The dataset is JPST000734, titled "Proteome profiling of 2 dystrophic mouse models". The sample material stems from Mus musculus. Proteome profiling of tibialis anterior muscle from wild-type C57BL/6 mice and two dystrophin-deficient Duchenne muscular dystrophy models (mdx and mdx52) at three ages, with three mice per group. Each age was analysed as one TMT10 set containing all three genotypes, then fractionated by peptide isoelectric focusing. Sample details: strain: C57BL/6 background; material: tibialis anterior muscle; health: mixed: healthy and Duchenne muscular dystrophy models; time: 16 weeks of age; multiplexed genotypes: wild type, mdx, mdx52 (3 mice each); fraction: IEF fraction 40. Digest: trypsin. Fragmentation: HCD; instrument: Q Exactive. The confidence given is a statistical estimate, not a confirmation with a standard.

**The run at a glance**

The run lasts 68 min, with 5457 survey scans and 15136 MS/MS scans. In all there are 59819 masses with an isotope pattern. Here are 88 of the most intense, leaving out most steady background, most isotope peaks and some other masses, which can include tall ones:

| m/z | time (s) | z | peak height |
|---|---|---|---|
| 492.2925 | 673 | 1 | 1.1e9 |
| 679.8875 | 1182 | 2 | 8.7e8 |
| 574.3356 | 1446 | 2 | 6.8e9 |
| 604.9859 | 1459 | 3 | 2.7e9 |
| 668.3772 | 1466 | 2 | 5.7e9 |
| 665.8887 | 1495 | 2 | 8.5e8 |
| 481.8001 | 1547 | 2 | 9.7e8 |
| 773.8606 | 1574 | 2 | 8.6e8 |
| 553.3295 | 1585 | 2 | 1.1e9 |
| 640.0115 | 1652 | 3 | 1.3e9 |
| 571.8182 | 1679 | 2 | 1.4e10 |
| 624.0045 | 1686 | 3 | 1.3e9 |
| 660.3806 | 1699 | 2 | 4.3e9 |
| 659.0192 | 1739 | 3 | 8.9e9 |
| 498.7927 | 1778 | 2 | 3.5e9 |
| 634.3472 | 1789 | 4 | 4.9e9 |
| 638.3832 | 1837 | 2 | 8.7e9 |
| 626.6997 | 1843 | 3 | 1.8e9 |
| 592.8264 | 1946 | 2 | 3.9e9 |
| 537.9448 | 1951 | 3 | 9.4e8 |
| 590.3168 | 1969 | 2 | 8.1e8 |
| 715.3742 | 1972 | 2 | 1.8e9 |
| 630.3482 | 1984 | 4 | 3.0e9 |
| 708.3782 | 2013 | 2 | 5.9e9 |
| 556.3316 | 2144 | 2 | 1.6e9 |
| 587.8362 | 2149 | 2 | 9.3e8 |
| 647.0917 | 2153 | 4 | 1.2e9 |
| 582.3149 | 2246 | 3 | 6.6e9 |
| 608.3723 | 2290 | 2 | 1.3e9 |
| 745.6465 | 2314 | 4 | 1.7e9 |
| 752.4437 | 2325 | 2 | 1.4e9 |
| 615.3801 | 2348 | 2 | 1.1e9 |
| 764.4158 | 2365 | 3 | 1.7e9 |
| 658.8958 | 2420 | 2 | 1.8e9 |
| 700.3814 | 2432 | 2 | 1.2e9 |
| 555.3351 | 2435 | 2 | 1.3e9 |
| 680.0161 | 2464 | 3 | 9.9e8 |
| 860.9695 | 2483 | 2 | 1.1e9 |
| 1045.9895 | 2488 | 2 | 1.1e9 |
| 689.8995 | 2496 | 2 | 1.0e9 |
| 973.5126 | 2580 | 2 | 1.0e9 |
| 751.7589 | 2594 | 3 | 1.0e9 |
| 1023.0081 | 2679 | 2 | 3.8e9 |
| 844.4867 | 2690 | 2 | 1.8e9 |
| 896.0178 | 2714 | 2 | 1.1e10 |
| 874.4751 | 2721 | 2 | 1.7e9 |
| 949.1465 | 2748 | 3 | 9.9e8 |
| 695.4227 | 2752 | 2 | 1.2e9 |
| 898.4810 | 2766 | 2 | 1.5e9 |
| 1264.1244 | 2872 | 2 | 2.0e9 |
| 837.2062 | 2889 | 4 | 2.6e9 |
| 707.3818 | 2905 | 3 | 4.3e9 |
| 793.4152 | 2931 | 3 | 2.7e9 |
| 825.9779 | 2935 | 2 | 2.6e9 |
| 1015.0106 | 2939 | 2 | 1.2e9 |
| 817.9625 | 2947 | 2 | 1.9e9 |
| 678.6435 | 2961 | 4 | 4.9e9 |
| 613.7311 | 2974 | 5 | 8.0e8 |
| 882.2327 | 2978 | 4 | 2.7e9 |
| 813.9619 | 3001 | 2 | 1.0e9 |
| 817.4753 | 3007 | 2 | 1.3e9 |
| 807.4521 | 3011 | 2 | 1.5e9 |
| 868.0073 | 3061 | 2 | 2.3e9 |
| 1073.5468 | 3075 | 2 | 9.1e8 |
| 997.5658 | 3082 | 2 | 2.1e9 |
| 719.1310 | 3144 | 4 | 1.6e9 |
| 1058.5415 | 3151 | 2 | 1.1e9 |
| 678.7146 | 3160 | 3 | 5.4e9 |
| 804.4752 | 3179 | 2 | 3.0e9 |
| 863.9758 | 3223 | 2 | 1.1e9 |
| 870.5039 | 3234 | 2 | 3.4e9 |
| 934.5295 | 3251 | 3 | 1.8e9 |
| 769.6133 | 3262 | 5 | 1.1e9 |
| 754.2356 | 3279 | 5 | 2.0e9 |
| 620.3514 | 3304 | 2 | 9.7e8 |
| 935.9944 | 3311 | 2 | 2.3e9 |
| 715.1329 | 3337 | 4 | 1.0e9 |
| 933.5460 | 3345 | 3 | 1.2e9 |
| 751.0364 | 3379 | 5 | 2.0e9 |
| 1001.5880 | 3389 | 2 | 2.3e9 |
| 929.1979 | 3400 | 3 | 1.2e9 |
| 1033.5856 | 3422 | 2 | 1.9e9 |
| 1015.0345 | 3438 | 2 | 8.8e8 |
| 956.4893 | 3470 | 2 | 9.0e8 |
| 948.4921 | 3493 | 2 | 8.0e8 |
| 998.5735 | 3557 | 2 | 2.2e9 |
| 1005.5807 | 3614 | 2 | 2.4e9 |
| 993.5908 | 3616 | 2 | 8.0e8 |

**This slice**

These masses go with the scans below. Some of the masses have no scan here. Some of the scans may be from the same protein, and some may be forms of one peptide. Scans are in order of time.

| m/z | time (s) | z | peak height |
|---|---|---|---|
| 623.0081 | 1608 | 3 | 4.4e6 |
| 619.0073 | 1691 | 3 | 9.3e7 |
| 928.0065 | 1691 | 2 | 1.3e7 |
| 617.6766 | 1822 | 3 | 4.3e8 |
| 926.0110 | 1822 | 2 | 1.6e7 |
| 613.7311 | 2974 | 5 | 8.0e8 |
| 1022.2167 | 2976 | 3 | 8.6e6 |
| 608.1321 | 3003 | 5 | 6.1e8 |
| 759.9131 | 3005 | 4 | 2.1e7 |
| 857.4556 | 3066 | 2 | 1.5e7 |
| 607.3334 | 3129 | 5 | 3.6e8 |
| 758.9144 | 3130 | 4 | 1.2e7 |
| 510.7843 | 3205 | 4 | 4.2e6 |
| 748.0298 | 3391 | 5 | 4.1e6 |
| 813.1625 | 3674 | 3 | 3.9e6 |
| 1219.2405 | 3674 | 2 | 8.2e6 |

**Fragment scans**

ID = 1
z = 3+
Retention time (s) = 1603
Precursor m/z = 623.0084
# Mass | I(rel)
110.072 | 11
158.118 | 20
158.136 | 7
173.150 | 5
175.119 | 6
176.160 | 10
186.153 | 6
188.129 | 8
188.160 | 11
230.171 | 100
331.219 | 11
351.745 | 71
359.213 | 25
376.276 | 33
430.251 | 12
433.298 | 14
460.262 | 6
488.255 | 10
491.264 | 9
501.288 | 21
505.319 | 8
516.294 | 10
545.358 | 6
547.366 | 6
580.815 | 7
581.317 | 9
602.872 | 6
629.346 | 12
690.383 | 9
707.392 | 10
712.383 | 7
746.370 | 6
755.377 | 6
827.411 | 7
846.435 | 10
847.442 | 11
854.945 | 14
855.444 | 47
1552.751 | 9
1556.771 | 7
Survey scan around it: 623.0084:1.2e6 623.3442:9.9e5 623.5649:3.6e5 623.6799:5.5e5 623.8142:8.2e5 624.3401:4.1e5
Rank 1: (tmt)-EEGK(tmt)EEW(ox)EK(tmt), probability 90%
Ions assigned: 230.17: cleaved tag | 331.22: a1 | 359.21: b1 | 376.28: y1 | 460.26: a2 | 488.26: b2 | 505.32: y2 | 516.29: b5 2+ | 580.82: b6 2+ | 581.32: b6 2+ isotope | 690.38: y7 2+ | 707.39: y3 | 746.37: b8 2+

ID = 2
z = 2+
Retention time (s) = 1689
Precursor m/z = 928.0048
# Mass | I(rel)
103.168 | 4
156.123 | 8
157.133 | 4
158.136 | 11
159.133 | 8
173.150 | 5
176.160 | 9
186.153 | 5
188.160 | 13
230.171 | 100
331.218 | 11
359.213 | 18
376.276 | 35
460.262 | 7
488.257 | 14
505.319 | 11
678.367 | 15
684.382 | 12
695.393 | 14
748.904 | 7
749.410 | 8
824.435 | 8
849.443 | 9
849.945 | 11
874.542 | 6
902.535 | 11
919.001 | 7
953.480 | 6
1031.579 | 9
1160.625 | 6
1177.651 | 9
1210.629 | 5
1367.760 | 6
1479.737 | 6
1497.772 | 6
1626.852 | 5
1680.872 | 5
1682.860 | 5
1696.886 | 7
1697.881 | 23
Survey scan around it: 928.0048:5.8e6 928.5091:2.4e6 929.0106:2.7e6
Against scan 1, this peptide measures about 12.01 Da lighter. Recurring here: that scan's b1, b2, y1 and y2. Moved by the same mass, divided by the ion's charge: scan 1's y3 to 695.39, y7 2+ to 684.38.
Rank 1: (tmt)-EEGK(tmt)EEW(kyn)EK(tmt), probability 90%
Ions assigned: 230.17: cleaved tag | 331.22: a1 | 359.21: b1 | 376.28: y1 | 460.26: a2 | 488.26: b2 | 505.32: y2 | 678.37: y3-NH3 | 684.38: y7 2+ | 695.39: y3 | 748.90: y8 2+ | 749.41: y8 2+ isotope | 824.44: y4 | 874.54: a4 | 902.54: b4 | 919.00: parent-H2O 2+ | 953.48: y5 | 1031.58: b5 | 1160.63: b6 | 1367.76: y7 | 1479.74: b8

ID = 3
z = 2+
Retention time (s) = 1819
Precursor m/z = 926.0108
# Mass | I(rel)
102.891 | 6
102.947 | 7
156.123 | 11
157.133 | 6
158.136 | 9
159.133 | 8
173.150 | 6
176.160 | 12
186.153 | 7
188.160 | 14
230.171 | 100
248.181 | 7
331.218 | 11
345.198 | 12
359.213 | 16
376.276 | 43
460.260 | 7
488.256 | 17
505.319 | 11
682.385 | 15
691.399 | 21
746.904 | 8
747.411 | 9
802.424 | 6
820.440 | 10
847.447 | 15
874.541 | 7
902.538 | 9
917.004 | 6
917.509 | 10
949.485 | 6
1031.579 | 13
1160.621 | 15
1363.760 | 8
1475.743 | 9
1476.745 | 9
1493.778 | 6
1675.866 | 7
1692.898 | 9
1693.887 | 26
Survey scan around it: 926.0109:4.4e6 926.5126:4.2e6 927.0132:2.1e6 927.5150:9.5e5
Relative to scan 2, the neutral mass is about 3.99 Da lighter. The peaks in common include scan 2's b1, b2, b4, b5, b6, y1 and y2. Shifted by that mass: scan 2's b8 to 1475.74, y3 to 691.40, y4 to 820.44, y5 to 949.49, y7 to 1363.76.
Rank 1: (tmt)-EEGK(tmt)EEWEK(tmt), probability 99%
Ions assigned: 230.17: cleaved tag | 331.22: a1 | 359.21: b1 | 376.28: y1 | 460.26: a2 | 488.26: b2 | 505.32: y2 | 682.39: y7 2+ | 691.40: y3 | 746.90: y8 2+ | 747.41: y8 2+ isotope | 802.42: y4-H2O | 820.44: y4 | 874.54: a4 | 902.54: b4 | 917.00: parent-H2O 2+ | 917.51: parent-H2O 2+ isotope | 949.49: y5 | 1031.58: b5 | 1160.62: b6 | 1363.76: y7 | 1475.74: b8 | 1476.75: b8 isotope

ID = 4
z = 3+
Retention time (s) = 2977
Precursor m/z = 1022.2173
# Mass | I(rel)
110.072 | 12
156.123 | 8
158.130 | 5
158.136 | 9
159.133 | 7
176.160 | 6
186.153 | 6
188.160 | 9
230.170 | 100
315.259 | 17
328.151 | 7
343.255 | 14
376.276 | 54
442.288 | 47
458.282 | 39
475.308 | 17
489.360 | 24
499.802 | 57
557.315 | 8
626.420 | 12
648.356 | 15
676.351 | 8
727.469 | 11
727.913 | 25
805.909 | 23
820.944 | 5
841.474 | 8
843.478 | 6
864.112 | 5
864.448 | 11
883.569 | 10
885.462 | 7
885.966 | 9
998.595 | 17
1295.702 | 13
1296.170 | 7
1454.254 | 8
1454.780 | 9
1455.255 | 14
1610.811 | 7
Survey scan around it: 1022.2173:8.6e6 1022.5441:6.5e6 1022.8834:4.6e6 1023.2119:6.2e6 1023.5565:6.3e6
Rank 1: (tmt)-IDW(diox)FK(tmt)DEADVLEDDRTHIK(tmt), probability 90%
Ions assigned: 110.07: immonium H | 230.17: cleaved tag | 315.26: a1 | 343.26: b1 | 376.28: y1 | 442.29: y5 2+ | 458.28: b2 | 489.36: y2 | 499.80: y6 2+ | 557.32: y7 2+ | 626.42: y3 | 648.36: b6 2+ | 676.35: b3 | 727.47: y4 | 727.91: y10 2+ | 805.91: b9 2+ | 820.94: y12 2+ | 883.57: y5 | 885.46: y13 2+ | 885.97: y13 2+ isotope | 998.60: y6 | 1295.70: b6 | 1610.81: b9

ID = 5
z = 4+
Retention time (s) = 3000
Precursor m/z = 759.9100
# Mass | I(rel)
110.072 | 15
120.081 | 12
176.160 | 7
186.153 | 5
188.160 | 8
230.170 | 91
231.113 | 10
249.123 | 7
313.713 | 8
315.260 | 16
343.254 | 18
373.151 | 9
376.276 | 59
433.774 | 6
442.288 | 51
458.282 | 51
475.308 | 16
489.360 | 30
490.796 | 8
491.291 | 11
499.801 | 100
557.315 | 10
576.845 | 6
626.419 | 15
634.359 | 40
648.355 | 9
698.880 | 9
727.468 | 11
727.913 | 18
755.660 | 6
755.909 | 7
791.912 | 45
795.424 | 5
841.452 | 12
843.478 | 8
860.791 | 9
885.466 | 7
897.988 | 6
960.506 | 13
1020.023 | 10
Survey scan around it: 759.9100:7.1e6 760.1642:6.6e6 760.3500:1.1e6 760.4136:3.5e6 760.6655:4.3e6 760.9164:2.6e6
Relative to scan 4, this peptide measures about 28.02 Da lighter. Recurring here: that scan's y2, y3, y4, y5 2+, y6 2+, y7 2+, y10 2+ and y13 2+. Moved by the same mass, divided by the ion's charge: scan 4's b6 2+ to 634.36, b9 2+ to 791.91.
Rank 1: (tmt)-IDW(kyn)FK(tmt)DEADVLEDDRTHIK(tmt), probability 90%
Ions assigned: 110.07: immonium H | 120.08: immonium F | 230.17: cleaved tag | 313.71: y3 2+ | 315.26: a1 | 343.25: b1 | 376.28: y1 | 433.77: y5-NH3 2+ | 442.29: y5 2+ | 458.28: b2 | 489.36: y2 | 490.80: y6-H2O 2+ | 491.29: y6-NH3 2+ | 499.80: y6 2+ | 557.32: y7 2+ | 576.85: b5 2+ | 626.42: y3 | 634.36: b6 2+ | 648.36: b3 | 698.88: b7 2+ | 727.47: y4 | 727.91: y10 2+ | 755.66: parent-NH3 4+ | 755.91: parent-NH3 4+ isotope | 791.91: b9 2+ | 795.42: b4 | 841.45: b10 2+ | 885.47: y13 2+ | 897.99: b11 2+ | 1020.02: b13 2+

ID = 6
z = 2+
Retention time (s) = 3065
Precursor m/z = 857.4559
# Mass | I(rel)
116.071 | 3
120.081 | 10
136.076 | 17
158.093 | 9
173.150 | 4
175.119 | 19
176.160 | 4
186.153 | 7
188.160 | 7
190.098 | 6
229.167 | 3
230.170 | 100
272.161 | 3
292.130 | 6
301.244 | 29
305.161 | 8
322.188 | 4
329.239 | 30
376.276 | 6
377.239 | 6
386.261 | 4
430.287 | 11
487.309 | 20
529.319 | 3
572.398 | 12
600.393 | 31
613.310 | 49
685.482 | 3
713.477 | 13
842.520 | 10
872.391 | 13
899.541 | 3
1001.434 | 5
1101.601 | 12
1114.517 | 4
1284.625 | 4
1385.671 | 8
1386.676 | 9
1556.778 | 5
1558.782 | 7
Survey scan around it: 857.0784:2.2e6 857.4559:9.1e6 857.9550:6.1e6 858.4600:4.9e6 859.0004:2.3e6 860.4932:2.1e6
Rank 1: (tmt)-VTGLIEGSDYQFR, probability 99%
Ions assigned: 120.08: immonium F | 136.08: immonium Y | 158.09: y1-NH3 | 175.12: y1 | 230.17: cleaved tag | 272.16: internal TGL | 292.13: internal YQ | 301.24: a1 | 305.16: y2-NH3 | 322.19: y2 | 329.24: b1 | 430.29: b2 | 487.31: b3 | 572.40: a4 | 600.39: b4 | 613.31: y4 | 685.48: a5 | 713.48: b5 | 842.52: b6 | 872.39: y7 | 899.54: b7 | 1001.43: y8 | 1101.60: b9 | 1114.52: y9 | 1284.63: y11 | 1385.67: y12 | 1386.68: y12 isotope

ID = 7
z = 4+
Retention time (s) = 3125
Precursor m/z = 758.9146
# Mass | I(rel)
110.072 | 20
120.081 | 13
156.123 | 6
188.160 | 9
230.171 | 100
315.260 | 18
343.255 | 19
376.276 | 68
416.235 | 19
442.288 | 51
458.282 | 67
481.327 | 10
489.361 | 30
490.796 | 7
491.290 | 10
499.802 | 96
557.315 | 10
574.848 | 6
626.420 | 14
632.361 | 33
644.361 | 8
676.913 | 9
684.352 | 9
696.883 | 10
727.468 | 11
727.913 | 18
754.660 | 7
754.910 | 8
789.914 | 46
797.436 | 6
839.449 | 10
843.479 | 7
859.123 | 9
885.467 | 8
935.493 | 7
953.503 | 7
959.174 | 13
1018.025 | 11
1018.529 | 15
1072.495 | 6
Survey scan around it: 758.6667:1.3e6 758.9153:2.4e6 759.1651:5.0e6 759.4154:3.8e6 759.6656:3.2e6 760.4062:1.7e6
Against scan 5, this peptide measures about 3.98 Da lighter. The peaks in common include that scan's y2, y3, y4, y5 2+, y6 2+, y7 2+, y10 2+ and y13 2+. Shifted by that mass, divided by the ion's charge: that scan's b3 to 644.36, b5 2+ to 574.85, b6 2+ to 632.36, b7 2+ to 696.88, b9 2+ to 789.91.
Rank 1: (tmt)-IDWFK(tmt)DEADVLEDDRTHIK(tmt), probability 99%
Ions assigned: 110.07: immonium H | 120.08: immonium F | 230.17: cleaved tag | 315.26: a1 | 343.26: b1 | 376.28: y1 | 442.29: y5 2+ | 458.28: b2 | 489.36: y2 | 490.80: y6-H2O 2+ | 491.29: y6-NH3 2+ | 499.80: y6 2+ | 557.32: y7 2+ | 574.85: b5 2+ | 626.42: y3 | 632.36: b6 2+ | 644.36: b3 | 696.88: b7 2+ | 727.47: y4 | 727.91: y10 2+ | 754.66: parent-NH3 4+ | 754.91: parent-NH3 4+ isotope | 789.91: b9 2+ | 839.45: b10 2+ | 859.12: y17 3+ | 885.47: y13 2+ | 1018.03: b13 2+ | 1018.53: b13 2+ isotope

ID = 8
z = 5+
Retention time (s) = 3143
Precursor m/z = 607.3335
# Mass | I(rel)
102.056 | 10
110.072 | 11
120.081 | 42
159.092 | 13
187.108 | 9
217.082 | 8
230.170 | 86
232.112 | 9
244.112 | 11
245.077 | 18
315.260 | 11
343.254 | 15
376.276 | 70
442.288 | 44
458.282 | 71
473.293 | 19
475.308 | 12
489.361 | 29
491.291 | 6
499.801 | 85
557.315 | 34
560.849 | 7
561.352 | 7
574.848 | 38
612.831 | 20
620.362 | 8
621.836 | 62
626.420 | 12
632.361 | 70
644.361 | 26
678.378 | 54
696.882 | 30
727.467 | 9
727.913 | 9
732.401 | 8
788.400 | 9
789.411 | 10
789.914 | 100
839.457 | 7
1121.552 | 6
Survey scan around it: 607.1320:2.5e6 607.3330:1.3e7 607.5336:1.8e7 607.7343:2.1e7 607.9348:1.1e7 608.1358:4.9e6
The same neutral mass as scan 7, at another charge and at about the same time. Recurring here: that scan's y1, y2, y3, y4, y5 2+, y6 2+, y7 2+ and y10 2+.
Rank 1: (tmt)-IDWFK(tmt)DEADVLEDDRTHIK(tmt), probability 99%
Ions assigned: 102.06: immonium E | 110.07: immonium H | 120.08: immonium F | 159.09: immonium W | 217.08: internal DE-CO | 230.17: cleaved tag | 245.08: internal DE | 315.26: a1 | 343.25: b1 | 376.28: y1 | 442.29: y5 2+ | 458.28: b2 | 473.29: internal K(tmt)D | 489.36: y2 | 491.29: y6-NH3 2+ | 499.80: y6 2+ | 557.32: y7 2+ | 574.85: b5 2+ | 612.83: y8-H2O 2+ | 620.36: internal FK(tmt)D | 621.84: y8 2+ | 626.42: y3 | 632.36: b6 2+ | 644.36: b3 | 678.38: y9 2+ | 696.88: b7 2+ | 727.47: y4 | 727.91: y10 2+ | 732.40: b8 2+ | 789.91: b9 2+ | 839.46: b10 2+

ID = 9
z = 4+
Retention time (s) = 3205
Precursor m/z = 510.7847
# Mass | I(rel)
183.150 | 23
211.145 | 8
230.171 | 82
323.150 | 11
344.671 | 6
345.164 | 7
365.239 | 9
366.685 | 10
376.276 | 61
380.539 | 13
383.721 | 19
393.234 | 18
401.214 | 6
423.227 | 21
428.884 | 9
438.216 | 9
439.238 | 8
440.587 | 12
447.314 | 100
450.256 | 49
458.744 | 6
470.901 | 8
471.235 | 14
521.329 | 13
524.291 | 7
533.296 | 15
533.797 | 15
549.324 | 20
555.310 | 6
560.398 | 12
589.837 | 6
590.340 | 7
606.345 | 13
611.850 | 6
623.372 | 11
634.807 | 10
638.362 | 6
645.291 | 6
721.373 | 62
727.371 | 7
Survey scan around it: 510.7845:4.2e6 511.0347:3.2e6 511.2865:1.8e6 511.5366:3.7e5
Rank 1: (tmt)-YGVGDPILTEPAIAK(tmt) with a calcium ion in place of two protons (+37.947 Da); the site is not settled, probability 90%
Ions assigned: 183.15: internal PI-CO | 211.15: internal PI | 230.17: cleaved tag | 365.24: a1 | 376.28: y1 | 393.23: b1 | 439.24: y6-H2O 2+ | 447.31: y2 | 450.26: b2 | 521.33: a3 | 549.32: b3 | 555.31: y8 2+ | 560.40: y3 | 606.35: b4 | 611.85: y9 2+ | 721.37: b5

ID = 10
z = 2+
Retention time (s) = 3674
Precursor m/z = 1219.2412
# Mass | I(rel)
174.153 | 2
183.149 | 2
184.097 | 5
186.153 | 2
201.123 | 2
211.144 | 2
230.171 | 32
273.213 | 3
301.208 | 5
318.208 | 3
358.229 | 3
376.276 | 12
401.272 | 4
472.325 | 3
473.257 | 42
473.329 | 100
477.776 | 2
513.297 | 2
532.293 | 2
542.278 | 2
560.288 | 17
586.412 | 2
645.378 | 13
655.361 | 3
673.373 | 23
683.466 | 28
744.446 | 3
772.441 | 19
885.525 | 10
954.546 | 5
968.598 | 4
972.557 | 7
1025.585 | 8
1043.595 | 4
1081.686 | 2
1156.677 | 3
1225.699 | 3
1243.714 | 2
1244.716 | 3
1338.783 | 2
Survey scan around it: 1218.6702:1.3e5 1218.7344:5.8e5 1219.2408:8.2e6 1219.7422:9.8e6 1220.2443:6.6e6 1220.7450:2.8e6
Rank 1: (tmt)-AGDSIVLSAISILGK(succ)PLPK(tmt), probability 90%
Ions assigned: 183.15: internal PL-CO | 201.12: internal SI | 211.14: internal PL | 230.17: cleaved tag | 273.21: a1 | 301.21: b1 | 358.23: b2 | 376.28: y1 | 473.26: b3 | 473.33: y2 | 532.29: a4 | 542.28: b4-H2O | 560.29: b4 | 586.41: y3 | 645.38: a5 | 655.36: b5-H2O | 673.37: b5 | 683.47: y4 | 744.45: a6 | 772.44: b6 | 885.53: b7 | 954.55: b8-H2O | 968.60: y6 | 972.56: b8 | 1025.59: b9-H2O | 1043.60: b9 | 1081.69: y7 | 1156.68: b10 | 1225.70: b11-H2O | 1243.71: b11 | 1244.72: b11 isotope | 1338.78: b12-H2O

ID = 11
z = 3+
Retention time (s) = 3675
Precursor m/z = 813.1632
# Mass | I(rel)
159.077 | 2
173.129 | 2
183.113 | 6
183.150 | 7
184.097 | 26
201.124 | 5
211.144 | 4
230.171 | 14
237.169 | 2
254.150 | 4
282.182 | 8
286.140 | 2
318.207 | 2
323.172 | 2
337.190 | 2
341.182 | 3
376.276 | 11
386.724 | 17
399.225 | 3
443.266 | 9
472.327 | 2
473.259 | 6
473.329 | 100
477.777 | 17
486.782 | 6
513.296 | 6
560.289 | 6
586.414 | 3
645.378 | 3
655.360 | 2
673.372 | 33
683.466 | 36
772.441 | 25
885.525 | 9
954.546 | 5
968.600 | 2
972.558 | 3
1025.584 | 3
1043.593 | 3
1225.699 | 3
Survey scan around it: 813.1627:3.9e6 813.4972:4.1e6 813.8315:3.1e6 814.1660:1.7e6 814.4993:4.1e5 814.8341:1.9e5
The same neutral mass as scan 10, at another charge and at about the same time. Recurring here: scan 10's b7, b8, b9, y1, y2, y3, y4 and y6.
Rank 1: (tmt)-AGDSIVLSAISILGK(succ)PLPK(tmt), probability 90%
Ions assigned: 159.08: internal SA | 173.13: internal SI-CO | 183.11: internal SI-H2O | 183.15: internal PL-CO | 201.12: internal SI | 211.14: internal PL | 230.17: cleaved tag | 237.17: y2 2+ | 286.14: internal GK(succ) | 376.28: y1 | 399.23: internal LGK(succ) | 473.26: b3 | 473.33: y2 | 560.29: b4 | 586.41: y3 | 645.38: a5 | 655.36: b5-H2O | 673.37: b5 | 683.47: y4 | 772.44: b6 | 885.53: b7 | 954.55: b8-H2O | 968.60: y6 | 972.56: b8 | 1025.58: b9-H2O | 1043.59: b9 | 1225.70: b11-H2O

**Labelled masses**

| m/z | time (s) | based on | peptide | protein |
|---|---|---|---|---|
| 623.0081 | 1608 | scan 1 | (tmt)-EEGK(tmt)EEW(ox)EK(tmt) | Ttn |
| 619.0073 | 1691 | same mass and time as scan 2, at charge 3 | (tmt)-EEGK(tmt)EEW(kyn)EK(tmt) | Ttn |
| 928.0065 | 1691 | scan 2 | (tmt)-EEGK(tmt)EEW(kyn)EK(tmt) | Ttn |
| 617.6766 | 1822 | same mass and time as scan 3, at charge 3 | (tmt)-EEGK(tmt)EEWEK(tmt) | Ttn |
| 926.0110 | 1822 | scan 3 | (tmt)-EEGK(tmt)EEWEK(tmt) | Ttn |
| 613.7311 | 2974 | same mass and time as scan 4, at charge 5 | (tmt)-IDW(diox)FK(tmt)DEADVLEDDRTHIK(tmt) | Ttn |
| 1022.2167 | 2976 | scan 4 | (tmt)-IDW(diox)FK(tmt)DEADVLEDDRTHIK(tmt) | Ttn |
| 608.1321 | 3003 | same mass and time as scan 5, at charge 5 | (tmt)-IDW(kyn)FK(tmt)DEADVLEDDRTHIK(tmt) | Ttn |
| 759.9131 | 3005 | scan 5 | (tmt)-IDW(kyn)FK(tmt)DEADVLEDDRTHIK(tmt) | Ttn |
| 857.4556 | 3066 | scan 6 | (tmt)-VTGLIEGSDYQFR | Ttn |
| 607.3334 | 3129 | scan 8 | (tmt)-IDWFK(tmt)DEADVLEDDRTHIK(tmt) | Ttn |
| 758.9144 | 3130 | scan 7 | (tmt)-IDWFK(tmt)DEADVLEDDRTHIK(tmt) | Ttn |
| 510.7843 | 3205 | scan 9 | (tmt)-YGVGDPILTEPAIAK(tmt) plus a calcium ion in place of two protons (+37.947 Da), site not determined | Ttn |
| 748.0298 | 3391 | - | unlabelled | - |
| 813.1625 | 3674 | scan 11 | (tmt)-AGDSIVLSAISILGK(succ)PLPK(tmt) | Ttn |
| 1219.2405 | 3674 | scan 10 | (tmt)-AGDSIVLSAISILGK(succ)PLPK(tmt) | Ttn |

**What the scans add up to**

- Scans 1, 2, 3, 4, 5, 6, 7, 8, 9, 10 and 11: 5 peptides of Titin (Ttn, A2ASS6). These scans cover residues 18171-18183, 18250-18258, 18639-18657, 21257-21271 and 22181-22199 of its 35213 residues.